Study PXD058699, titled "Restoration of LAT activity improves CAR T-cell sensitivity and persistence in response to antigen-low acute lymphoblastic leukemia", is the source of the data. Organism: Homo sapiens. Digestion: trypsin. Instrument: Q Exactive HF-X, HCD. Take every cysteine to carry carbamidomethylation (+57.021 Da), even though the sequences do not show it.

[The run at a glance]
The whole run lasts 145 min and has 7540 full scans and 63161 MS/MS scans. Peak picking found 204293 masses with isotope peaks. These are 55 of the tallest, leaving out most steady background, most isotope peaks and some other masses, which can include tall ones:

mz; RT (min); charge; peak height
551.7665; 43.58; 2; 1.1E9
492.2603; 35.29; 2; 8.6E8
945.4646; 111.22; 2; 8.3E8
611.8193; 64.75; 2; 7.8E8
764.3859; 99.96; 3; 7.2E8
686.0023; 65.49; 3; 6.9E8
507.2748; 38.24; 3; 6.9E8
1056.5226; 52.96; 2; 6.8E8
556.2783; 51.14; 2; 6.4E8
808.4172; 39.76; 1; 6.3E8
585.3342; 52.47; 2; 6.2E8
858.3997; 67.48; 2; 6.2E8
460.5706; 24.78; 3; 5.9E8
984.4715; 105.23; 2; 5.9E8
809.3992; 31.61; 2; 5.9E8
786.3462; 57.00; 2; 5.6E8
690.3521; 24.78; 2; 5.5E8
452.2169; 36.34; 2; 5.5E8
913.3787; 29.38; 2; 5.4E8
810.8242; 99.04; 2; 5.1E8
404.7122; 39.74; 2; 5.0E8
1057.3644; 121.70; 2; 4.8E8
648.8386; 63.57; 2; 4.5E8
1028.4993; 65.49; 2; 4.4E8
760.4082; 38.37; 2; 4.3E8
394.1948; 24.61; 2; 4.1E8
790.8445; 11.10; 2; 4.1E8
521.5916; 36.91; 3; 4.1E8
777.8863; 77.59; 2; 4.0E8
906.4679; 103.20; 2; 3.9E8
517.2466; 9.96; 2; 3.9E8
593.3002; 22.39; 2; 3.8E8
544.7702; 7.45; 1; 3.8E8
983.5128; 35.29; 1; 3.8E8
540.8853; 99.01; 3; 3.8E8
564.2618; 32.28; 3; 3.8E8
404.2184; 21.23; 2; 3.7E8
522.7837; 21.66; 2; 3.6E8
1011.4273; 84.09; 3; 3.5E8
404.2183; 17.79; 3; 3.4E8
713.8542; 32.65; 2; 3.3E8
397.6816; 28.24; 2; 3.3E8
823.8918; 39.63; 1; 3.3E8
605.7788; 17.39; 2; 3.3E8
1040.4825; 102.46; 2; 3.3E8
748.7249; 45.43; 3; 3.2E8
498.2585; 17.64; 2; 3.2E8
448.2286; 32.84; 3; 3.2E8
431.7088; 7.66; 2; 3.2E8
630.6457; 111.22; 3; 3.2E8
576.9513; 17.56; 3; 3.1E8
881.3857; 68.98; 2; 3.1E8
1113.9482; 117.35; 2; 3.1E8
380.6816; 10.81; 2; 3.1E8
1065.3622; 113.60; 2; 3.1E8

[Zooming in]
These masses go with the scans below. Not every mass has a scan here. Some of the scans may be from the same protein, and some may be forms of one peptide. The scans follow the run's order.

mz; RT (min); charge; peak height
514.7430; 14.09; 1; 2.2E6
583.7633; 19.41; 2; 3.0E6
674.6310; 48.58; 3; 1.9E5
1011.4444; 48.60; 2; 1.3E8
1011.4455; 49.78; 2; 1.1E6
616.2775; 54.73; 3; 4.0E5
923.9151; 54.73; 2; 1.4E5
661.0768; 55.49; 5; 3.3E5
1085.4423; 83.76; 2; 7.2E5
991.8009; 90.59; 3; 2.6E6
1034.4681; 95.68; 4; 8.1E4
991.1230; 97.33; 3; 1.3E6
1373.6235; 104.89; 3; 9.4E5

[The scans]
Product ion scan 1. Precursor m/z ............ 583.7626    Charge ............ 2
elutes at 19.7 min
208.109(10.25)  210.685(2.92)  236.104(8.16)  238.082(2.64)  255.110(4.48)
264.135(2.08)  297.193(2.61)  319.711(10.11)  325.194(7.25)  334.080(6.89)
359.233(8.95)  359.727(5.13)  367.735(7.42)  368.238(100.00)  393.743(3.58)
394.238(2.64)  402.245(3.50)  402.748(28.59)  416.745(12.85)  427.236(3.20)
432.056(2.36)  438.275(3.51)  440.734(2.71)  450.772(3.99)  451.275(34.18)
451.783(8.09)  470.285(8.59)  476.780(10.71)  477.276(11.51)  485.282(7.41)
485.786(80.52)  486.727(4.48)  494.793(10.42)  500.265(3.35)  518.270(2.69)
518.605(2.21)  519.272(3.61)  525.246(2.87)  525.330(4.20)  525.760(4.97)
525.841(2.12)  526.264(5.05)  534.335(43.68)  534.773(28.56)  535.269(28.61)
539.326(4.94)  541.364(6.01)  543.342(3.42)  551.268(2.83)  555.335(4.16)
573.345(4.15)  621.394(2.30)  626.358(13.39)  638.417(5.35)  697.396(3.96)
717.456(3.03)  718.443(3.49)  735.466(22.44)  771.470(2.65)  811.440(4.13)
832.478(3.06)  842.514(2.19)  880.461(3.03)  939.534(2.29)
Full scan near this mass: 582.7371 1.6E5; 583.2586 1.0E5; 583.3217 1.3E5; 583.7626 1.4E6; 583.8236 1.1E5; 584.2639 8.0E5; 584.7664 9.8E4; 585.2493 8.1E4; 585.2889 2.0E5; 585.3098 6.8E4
Fragment assignments: y3 at 325.194; y4 at 438.275; y5 at 539.326; y6 at 626.358; y7 at 697.396; y8 at 811.440; y9-H3PO4 at 880.461; y9-H3PO4++ at 440.734; prec-H3PO4++ at 534.773
Best match: TSS(ph)NASTISGR(+6) [75%]; or TS(ph)SNASTISGR(+6) [10%]; or T(ph)SSNASTISGR(+6) [5%]
Source protein: Forkhead box protein O1 (FOXO1, Q12778)

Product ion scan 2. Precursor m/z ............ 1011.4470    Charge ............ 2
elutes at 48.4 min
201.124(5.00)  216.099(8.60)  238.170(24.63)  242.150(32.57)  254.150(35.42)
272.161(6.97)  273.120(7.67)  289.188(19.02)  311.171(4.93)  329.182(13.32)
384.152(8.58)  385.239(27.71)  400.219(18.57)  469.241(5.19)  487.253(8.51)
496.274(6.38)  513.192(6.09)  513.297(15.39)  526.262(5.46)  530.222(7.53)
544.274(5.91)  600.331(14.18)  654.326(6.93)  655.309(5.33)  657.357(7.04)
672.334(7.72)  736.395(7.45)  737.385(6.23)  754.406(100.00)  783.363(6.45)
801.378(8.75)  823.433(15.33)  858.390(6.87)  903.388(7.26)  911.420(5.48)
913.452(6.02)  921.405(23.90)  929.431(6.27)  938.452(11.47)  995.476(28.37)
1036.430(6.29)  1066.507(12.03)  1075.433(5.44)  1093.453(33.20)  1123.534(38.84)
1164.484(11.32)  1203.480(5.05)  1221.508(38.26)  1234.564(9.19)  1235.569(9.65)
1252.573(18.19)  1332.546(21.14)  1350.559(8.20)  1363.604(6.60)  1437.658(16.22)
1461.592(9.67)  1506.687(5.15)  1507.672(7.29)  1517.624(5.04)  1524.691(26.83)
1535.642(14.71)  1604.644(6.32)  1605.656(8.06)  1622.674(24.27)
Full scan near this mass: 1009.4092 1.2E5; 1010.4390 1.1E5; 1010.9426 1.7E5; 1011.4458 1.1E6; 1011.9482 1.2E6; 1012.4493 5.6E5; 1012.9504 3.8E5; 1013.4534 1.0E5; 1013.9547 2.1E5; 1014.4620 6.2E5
Fragment assignments: y2 at 238.170; y3 at 385.239; y4 at 513.297; y5 at 600.331; y6 at 657.357; y7 at 754.406; y8 at 921.405; y9 at 1036.430; y10 at 1093.453; y11 at 1164.484; y12 at 1221.508; y13 at 1350.559; y15 at 1535.642; y16 at 1622.674; b3 at 272.161; b4 at 400.219; b5 at 487.253; b6 at 544.274; b7 at 672.334; b8 at 801.378; b9 at 858.390; b10 at 929.431; y4-NH3 at 496.274; y7-H2O at 736.395; y7-NH3 at 737.385; y8-H3PO4 at 823.433; y8-H2O at 903.388; y9-H3PO4 at 938.452; y10-H3PO4 at 995.476; y10-H2O at 1075.433; y11-H3PO4 at 1066.507; y12-H3PO4 at 1123.534; y13-H3PO4 at 1252.573; y13-H2O at 1332.546; y14-NH3 at 1461.592; y15-H3PO4 at 1437.658; y15-H2O at 1517.624; y16-H3PO4 at 1524.691; y16-H2O at 1604.644; y16-NH3 at 1605.656; b3-H2O at 254.150; b5-H2O at 469.241; b6-H2O at 526.262; b7-H2O at 654.326; b7-NH3 at 655.309; b8-H2O at 783.363; b10-H2O at 911.420; int SL at 201.124; int QS at 216.099; int LQ at 242.150; int QSG at 273.120; int SLQ-H2O at 311.171; int SLQ at 329.182
Best match: ASLQSGQEGAGDS(ph)PGSQFSK(+4) [99%]
Source protein: Forkhead box protein O1 (FOXO1, Q12778)

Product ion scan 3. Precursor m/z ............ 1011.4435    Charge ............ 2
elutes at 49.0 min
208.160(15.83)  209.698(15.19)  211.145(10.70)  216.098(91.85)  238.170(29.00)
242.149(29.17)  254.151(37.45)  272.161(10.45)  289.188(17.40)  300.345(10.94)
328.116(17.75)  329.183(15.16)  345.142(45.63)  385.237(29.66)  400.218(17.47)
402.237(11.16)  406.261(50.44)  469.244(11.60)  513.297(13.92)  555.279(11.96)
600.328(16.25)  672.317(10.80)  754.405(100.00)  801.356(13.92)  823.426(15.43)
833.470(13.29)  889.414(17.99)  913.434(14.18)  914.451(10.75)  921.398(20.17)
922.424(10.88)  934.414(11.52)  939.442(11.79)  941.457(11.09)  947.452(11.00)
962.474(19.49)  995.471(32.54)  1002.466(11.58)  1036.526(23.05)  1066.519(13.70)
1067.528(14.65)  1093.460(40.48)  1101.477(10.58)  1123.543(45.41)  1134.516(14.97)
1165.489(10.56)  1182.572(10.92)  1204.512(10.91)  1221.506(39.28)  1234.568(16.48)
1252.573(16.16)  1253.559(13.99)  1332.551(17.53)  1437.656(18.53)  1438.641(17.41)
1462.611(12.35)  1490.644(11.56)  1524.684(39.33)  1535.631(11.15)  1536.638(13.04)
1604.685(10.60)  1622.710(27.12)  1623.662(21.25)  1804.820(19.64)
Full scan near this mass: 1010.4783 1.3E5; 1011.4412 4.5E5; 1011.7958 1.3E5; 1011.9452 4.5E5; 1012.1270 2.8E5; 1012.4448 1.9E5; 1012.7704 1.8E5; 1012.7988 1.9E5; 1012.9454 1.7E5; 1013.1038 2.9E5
Same precursor as scan 2. The peaks in common include scan 2's y3, y4, y5, y7, y8, y10, y12 and y15.
Fragment assignments: y2 at 238.170; y3 at 385.237; y4 at 513.297; y5 at 600.328; y7 at 754.405; y8 at 921.398; y10 at 1093.460; y12 at 1221.506; y15 at 1535.631; b3 at 272.161; b4 at 400.218; b12 at 1101.477; y8-H3PO4 at 823.426; y10-H3PO4 at 995.471; y11-H3PO4 at 1066.519; y13-H3PO4 at 1252.573; y13-H2O at 1332.551; y15-H3PO4 at 1437.656; y16-H3PO4 at 1524.684; b3-H2O at 254.151; b5-H2O at 469.244; int QS at 216.098; int LQ at 242.149; int SLQ at 329.183; y11-H3PO4 M+1 at 1067.528; y15 M+1 at 1536.638
Best match: ASLQSGQEGAGDS(ph)PGSQFSK(+4) [99%]
Source protein: Forkhead box protein O1 (FOXO1, Q12778)

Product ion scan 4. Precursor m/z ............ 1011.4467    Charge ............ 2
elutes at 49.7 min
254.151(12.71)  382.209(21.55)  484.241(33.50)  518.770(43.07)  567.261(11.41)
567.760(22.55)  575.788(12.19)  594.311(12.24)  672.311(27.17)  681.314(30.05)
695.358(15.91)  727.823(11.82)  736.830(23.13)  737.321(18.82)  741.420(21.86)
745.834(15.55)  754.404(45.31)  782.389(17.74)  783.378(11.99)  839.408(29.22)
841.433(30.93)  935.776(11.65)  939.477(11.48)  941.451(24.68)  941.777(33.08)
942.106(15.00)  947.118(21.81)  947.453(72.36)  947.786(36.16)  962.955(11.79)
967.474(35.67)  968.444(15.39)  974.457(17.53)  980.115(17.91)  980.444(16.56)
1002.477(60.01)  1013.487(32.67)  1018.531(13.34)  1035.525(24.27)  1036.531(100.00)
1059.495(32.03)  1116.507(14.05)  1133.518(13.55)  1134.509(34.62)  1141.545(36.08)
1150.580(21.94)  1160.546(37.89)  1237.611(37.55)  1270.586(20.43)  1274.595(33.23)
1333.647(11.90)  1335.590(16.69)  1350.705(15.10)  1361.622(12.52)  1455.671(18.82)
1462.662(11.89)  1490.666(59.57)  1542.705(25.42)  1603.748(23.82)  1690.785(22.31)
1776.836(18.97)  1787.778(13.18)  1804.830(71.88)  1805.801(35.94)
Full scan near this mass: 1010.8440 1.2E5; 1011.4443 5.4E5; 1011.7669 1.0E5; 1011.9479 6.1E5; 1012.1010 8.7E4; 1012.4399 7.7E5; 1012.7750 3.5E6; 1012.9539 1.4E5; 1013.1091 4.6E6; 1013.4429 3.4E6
Fragment assignments: y7 at 754.404; y8 at 841.433; y10 at 1013.487; y12 at 1141.545; y13 at 1270.586; y15 at 1455.671; y16 at 1542.705; b3-H3PO4 at 254.151; b4-H3PO4 at 382.209; b11-H3PO4 at 968.444
Best match: AS(ph)LQSGQEGAGDSPGSQFSK(+4) [90%]
Source protein: Forkhead box protein O1 (FOXO1, Q12778)

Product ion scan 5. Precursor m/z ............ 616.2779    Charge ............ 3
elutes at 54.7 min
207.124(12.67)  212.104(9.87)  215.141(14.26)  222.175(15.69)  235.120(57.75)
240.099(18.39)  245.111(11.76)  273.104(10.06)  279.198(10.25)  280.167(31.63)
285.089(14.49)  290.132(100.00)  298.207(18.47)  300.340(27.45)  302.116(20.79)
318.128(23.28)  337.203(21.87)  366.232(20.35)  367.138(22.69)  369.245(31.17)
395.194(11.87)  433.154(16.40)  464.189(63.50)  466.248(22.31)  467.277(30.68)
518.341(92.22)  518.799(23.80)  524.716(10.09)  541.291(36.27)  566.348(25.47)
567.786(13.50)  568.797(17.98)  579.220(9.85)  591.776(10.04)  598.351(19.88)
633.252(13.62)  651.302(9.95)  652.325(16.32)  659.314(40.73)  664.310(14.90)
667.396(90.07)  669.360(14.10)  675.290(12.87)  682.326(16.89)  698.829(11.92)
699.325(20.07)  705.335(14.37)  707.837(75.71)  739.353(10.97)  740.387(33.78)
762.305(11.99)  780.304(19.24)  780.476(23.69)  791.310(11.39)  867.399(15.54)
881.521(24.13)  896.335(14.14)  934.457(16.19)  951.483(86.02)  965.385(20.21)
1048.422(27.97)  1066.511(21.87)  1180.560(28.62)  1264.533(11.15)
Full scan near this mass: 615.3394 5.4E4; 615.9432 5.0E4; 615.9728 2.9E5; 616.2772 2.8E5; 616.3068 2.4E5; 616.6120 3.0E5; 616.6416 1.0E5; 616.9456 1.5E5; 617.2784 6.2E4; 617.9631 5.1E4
Fragment assignments: y2 at 298.207; y3 at 369.245; y5 at 541.291; y6 at 669.360; y7 at 740.387; y9 at 951.483; y10 at 1066.511; y11 at 1180.560; y12++ at 659.314; y13++ at 707.837; b2 at 318.128; b3 at 433.154; b7 at 896.335; y6-NH3 at 652.325; y9-NH3 at 934.457; y13-H2O++ at 698.829; y13-NH3++ at 699.325; a2 at 290.132; int HND at 367.138; int DPHN at 464.189; int PHNDPN at 675.290
Best match: MWDPHNDPNAQGDAFK(+4) [99%]
Source protein: U1 small nuclear ribonucleoprotein 70 kDa (SNRNP70, P08621)

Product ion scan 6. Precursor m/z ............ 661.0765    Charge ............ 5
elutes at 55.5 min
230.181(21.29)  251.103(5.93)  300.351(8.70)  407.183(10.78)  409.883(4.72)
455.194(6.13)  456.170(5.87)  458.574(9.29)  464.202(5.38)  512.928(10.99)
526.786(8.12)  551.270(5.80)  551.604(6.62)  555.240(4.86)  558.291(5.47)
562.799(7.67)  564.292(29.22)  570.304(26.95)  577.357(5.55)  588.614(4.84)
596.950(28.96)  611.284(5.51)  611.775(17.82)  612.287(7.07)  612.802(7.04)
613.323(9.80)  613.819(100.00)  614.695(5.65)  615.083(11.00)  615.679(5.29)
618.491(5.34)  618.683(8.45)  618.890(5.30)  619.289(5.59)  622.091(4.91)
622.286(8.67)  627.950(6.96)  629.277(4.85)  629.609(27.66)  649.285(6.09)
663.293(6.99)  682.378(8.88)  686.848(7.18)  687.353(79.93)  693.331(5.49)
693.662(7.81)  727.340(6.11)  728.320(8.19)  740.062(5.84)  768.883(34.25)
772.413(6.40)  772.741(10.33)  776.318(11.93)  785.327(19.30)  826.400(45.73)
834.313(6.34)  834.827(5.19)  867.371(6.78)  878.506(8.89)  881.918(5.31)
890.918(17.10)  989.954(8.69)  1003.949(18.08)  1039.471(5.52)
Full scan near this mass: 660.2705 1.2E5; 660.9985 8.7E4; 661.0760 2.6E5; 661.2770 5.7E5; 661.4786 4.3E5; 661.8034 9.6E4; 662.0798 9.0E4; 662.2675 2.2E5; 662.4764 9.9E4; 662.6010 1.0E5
Fragment assignments: y8++ at 526.786; y9++ at 570.304; y10++ at 613.819; y11++ at 687.353; y11+++ at 458.574; y12++ at 768.883; y12+++ at 512.928; y13++ at 826.400; y13+++ at 551.270; y14++ at 890.918; b2 at 230.181; y14-H2O++ at 881.918; y16-H3PO4++ at 989.954; b8-H3PO4++ at 464.202; b14-H3PO4++ at 834.313; y13+++ M+1 at 551.604
Best match: K(+4)PHDCESS(ph)TVS(ph)EEDYFSSHR(+6)DELQSR(+6) [40%]; or K(+4)PHDCES(ph)STVS(ph)EEDYFSSHR(+6)DELQSR(+6) [30%]; or K(+4)PHDCESST(ph)VS(ph)EEDYFSSHR(+6)DELQSR(+6) [5%]; or anything else [25%]
Source protein: Protein FAM83D (FAM83D, Q9H4H8), if the peptide is right

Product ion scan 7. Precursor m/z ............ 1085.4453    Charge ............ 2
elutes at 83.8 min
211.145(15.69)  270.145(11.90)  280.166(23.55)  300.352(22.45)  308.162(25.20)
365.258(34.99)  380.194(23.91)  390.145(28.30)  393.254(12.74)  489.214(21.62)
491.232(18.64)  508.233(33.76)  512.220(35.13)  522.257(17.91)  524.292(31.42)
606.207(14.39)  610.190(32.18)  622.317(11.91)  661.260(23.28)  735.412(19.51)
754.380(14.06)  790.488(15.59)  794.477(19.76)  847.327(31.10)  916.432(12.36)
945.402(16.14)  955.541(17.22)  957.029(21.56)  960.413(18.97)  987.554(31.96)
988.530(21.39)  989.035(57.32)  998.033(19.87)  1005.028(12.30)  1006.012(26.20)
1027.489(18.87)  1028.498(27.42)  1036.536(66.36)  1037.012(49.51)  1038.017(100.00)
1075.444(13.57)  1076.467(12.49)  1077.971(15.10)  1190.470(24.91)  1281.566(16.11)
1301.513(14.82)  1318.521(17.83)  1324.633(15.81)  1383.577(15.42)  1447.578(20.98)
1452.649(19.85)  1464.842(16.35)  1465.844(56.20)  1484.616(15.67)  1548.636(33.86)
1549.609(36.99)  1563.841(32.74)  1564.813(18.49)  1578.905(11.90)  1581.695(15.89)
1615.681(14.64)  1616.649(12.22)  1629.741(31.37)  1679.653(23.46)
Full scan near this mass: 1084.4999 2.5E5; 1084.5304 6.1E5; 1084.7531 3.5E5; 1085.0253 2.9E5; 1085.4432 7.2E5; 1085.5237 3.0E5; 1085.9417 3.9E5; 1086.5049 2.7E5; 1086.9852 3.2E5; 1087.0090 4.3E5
Fragment assignments: y3 at 390.145; y4 at 489.214; y6 at 661.260; y8 at 847.327; y9 at 960.413; y10 at 1075.444; y11 at 1190.470; y12 at 1318.521; y13 at 1447.578; y14 at 1548.636; y15 at 1679.653; y17++ at 945.402; b4 at 491.232; y12-NH3 at 1301.513; y13-CH4SO at 1383.577; y14-CH4SO at 1484.616; b3-H3PO4 at 280.166; b4-H3PO4 at 393.254; b5-H3PO4 at 524.292; b7-H3PO4 at 754.380; b14-NH3 at 1549.609
Best match: LS(ph)PIMTEQDDLGEGDVHSM(ox) [98%]
Source protein: Forkhead box protein O1 (FOXO1, Q12778)

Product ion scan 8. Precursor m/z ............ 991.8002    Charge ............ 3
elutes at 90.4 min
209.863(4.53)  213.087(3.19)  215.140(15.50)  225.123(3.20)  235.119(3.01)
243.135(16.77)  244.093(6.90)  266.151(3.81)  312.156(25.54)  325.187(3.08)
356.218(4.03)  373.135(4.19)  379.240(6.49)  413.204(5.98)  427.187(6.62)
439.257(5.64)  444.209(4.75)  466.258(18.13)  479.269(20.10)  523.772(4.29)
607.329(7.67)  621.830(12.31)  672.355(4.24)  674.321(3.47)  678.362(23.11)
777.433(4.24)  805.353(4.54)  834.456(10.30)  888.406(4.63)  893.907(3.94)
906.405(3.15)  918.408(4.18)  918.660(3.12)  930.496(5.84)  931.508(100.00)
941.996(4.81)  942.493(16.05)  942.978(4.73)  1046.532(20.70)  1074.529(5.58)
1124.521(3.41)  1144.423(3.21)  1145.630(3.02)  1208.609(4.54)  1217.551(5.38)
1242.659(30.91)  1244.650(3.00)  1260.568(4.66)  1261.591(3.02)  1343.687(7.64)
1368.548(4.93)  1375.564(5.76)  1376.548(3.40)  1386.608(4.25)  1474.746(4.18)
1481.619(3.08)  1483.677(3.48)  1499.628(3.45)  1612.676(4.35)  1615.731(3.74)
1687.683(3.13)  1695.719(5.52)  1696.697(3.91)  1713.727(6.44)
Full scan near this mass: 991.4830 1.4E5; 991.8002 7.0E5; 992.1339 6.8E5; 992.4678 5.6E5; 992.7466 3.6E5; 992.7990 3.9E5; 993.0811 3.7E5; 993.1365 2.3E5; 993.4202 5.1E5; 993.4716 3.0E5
Fragment assignments: y4 at 479.269; y5 at 607.329; y6 at 678.362; y7 at 777.433; y8 at 834.456; y9 at 931.508; y9++ at 466.258; y10 at 1046.532; y10++ at 523.772; y12 at 1242.659; y12++ at 621.830; y13++ at 672.355; y14 at 1474.746; y20++ at 1074.529; b2 at 243.135; b3 at 356.218; b13 at 1499.628; b2-H2O at 225.123; b4-H2O at 439.257; b12-H2O at 1368.548; b13-H2O at 1481.619; b14-H2O at 1612.676; b15-H2O at 1713.727; a2 at 215.140; int DP at 213.087; int PH at 235.119; int PVD at 312.156; int PGVA at 325.187; int TPVD at 413.204
Best match: ELLTSDS(ph)PPHNDIMTPVDPGVAQPNSR(+6) [80%]; or ELLTS(ph)DSPPHNDIMTPVDPGVAQPNSR(+6) [10%]; or ELLT(ph)SDSPPHNDIMTPVDPGVAQPNSR(+6) [5%]
Source protein: Forkhead box protein O1 (FOXO1, Q12778)

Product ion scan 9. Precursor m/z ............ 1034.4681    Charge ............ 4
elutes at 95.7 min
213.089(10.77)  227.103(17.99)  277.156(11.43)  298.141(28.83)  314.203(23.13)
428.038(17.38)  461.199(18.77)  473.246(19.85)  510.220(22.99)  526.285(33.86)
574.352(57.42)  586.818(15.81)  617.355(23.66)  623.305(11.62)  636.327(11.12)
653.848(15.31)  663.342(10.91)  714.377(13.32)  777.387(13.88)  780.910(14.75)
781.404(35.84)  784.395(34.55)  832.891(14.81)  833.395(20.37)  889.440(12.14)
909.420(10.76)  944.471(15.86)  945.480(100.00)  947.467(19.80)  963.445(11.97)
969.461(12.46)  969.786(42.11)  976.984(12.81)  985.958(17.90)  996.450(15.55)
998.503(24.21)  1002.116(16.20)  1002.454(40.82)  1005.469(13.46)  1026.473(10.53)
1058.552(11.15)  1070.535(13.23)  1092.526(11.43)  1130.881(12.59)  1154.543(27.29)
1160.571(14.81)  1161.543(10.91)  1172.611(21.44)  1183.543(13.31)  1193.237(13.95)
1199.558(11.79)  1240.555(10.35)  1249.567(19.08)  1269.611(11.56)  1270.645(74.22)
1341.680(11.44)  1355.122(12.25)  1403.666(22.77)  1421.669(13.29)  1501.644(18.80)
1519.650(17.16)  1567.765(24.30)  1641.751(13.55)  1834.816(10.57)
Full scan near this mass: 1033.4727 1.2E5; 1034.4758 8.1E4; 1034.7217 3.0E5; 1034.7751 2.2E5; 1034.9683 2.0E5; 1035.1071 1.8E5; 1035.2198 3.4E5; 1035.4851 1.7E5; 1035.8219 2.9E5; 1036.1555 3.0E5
Fragment assignments: y6 at 574.352; y10 at 1070.535; y12++ at 653.848; y16++ at 832.891; y17++ at 889.440; y22++ at 1183.543; y27+++ at 996.450; b5 at 461.199; y23-NH3++ at 1240.555; y16++ M+1 at 833.395
Best match: TSSNAS(ph)TISGR(+6)LS(ph)PIMTEQDDLGEGDVHSM(ox)VYPPSAAK(+4) [20%]; or TSSNASTIS(ph)GR(+6)LS(ph)PIMTEQDDLGEGDVHSM(ox)VYPPSAAK(+4) [15%]; or TSSNAST(ph)ISGR(+6)LS(ph)PIMTEQDDLGEGDVHSM(ox)VYPPSAAK(+4) [10%]; or anything else [55%]
Source protein: Forkhead box protein O1 (FOXO1, Q12778), if the peptide is right

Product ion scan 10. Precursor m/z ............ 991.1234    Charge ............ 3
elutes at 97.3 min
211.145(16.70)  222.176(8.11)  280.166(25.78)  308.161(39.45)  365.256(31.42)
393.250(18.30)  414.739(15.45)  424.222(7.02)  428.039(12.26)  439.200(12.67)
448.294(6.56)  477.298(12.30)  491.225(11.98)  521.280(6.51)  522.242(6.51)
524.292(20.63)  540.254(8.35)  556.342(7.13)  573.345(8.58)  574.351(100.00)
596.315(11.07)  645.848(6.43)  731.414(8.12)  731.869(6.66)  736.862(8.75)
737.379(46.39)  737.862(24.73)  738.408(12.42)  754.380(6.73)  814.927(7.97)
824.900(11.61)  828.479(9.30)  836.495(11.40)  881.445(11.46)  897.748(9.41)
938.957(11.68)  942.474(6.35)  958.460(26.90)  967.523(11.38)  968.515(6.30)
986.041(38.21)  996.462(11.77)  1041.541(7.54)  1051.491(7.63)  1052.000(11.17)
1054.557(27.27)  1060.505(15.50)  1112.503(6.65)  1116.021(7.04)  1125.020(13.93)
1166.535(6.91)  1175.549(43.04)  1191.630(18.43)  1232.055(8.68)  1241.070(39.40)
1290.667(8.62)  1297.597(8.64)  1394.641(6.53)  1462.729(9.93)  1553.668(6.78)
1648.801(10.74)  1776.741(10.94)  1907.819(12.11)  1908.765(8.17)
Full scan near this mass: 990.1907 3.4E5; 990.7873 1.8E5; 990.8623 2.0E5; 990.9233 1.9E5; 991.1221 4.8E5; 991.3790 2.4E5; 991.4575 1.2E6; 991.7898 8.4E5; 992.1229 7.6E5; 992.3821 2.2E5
Compared with scan 7, the neutral mass is about 801.47 Da heavier. Recurring here: scan 7's b4. Moved by the same mass: scan 7's y3 to 1191.630 (y11 here), y4 to 1290.667 (y12 here), y6 to 1462.729 (y14 here), y8 to 1648.801 (y16 here).
Fragment assignments: y2 at 222.176; y5 at 477.298; y6 at 574.351; y8 at 836.495; y9 at 967.523; y10 at 1054.557; y11 at 1191.630; y11++ at 596.315; y12 at 1290.667; y12++ at 645.848; y14 at 1462.729; y14++ at 731.869; y16 at 1648.801; y16++ at 824.900; y17++ at 881.445; y18++ at 938.957; y19++ at 996.462; y20++ at 1060.505; y21++ at 1125.020; y22++ at 1175.549; y23++ at 1241.070; y24++ at 1297.597; b4 at 491.225; y6-H2O at 556.342; y20-H2O++ at 1051.491; y20-NH3++ at 1052.000; y21-H2O++ at 1116.021; y22-H2O++ at 1166.535; y23-H2O++ at 1232.055; b3-H3PO4 at 280.166; b4-H3PO4 at 393.250; b5-H3PO4 at 524.292; b7-H3PO4 at 754.380; b10-H3PO4 at 1112.503; prec-H3PO4+++ at 958.460; int PI at 211.145; int PPSAA at 424.222
Best match: LS(ph)PIMTEQDDLGEGDVHSMVYPPSAAK(+4) [99%]
Source protein: Forkhead box protein O1 (FOXO1, Q12778)

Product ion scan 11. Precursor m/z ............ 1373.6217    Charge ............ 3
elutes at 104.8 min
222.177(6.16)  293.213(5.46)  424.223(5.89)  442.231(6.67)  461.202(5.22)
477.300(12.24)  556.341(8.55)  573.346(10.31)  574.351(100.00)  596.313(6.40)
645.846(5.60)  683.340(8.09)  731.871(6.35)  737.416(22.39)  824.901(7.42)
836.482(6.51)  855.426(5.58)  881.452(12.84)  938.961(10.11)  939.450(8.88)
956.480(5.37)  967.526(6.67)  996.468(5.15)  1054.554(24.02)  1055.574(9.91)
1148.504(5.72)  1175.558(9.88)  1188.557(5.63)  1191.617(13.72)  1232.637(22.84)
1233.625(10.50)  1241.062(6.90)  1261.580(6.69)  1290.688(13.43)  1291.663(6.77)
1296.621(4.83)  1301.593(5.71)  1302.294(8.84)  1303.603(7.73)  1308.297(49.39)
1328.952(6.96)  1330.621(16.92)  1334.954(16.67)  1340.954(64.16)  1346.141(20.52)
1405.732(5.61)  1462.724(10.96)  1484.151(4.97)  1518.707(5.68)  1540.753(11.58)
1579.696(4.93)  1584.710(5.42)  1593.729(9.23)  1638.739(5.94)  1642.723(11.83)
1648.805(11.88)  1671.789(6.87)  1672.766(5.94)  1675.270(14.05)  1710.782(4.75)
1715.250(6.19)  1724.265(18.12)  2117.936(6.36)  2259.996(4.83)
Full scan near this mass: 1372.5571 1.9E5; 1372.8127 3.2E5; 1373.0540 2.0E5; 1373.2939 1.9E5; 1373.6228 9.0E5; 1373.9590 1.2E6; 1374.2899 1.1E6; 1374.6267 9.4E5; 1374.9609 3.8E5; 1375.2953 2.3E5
Fragment assignments: y2 at 222.177; y3 at 293.213; y5 at 477.300; y6 at 574.351; y7 at 737.416; y8 at 836.482; y9 at 967.526; y10 at 1054.554; y11 at 1191.617; y11++ at 596.313; y12 at 1290.688; y12++ at 645.846; y13 at 1405.732; y14 at 1462.724; y14++ at 731.871; y16 at 1648.805; y16++ at 824.901; y17++ at 881.452; y18++ at 938.961; y19++ at 996.468; y22++ at 1175.558; y23++ at 1241.062; y25++ at 1346.141; b5 at 461.202; b11 at 1148.504; b12 at 1261.580; b15 at 1638.739; y6-H2O at 556.341; b13-H3PO4 at 1330.621; b15-H3PO4 at 1540.753; b16-H3PO4 at 1671.789; b21-H3PO4 at 2259.996; b28-H3PO4++ at 1484.151; b31-H3PO4++ at 1642.723; b32-H3PO4++ at 1724.265; prec-H3PO4+++ at 1340.954; int PPSAA at 424.223
Best match: TSSNAS(ph)TISGR(+6)LS(ph)PIMTEQDDLGEGDVHSMVYPPSAAK(+4) [45%]; or TSSNASTIS(ph)GR(+6)LS(ph)PIMTEQDDLGEGDVHSMVYPPSAAK(+4) [25%]; or TSSNAST(ph)ISGR(+6)LS(ph)PIMTEQDDLGEGDVHSMVYPPSAAK(+4) [20%]
Source protein: Forkhead box protein O1 (FOXO1, Q12778)

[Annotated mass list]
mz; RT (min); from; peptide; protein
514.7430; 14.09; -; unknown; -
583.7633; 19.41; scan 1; TSS(ph)NASTISGR(+6) (site uncertain); FOXO1
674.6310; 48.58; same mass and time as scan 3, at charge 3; ASLQSGQEGAGDS(ph)PGSQFSK(+4); FOXO1
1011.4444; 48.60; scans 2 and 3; ASLQSGQEGAGDS(ph)PGSQFSK(+4); FOXO1
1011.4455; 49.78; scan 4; AS(ph)LQSGQEGAGDSPGSQFSK(+4); FOXO1
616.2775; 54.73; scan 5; MWDPHNDPNAQGDAFK(+4); SNRNP70
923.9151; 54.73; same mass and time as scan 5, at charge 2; MWDPHNDPNAQGDAFK(+4); SNRNP70
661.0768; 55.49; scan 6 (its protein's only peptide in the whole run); K(+4)PHDCESS(ph)TVS(ph)EEDYFSSHR(+6)DELQSR(+6) (only a guess); FAM83D, if the peptide is right (rests on one peptide)
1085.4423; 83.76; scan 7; LS(ph)PIMTEQDDLGEGDVHSM(ox); FOXO1
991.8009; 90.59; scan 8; ELLTSDS(ph)PPHNDIMTPVDPGVAQPNSR(+6) (site uncertain); FOXO1
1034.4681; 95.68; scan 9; TSSNAS(ph)TISGR(+6)LS(ph)PIMTEQDDLGEGDVHSM(ox)VYPPSAAK(+4) (only a guess); FOXO1, if the peptide is right
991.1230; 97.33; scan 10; LS(ph)PIMTEQDDLGEGDVHSMVYPPSAAK(+4); FOXO1
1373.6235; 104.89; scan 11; TSSNAS(ph)TISGR(+6)LS(ph)PIMTEQDDLGEGDVHSMVYPPSAAK(+4) (site uncertain); FOXO1

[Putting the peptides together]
- Scans 1, 2, 3, 4, 7, 8, 10 and 11: 6 peptides of Forkhead box protein O1 (FOXO1, Q12778). These scans cover residues 275-294, 317-354 and 464-490 of its 655 residues. Scan 9 may belong here too.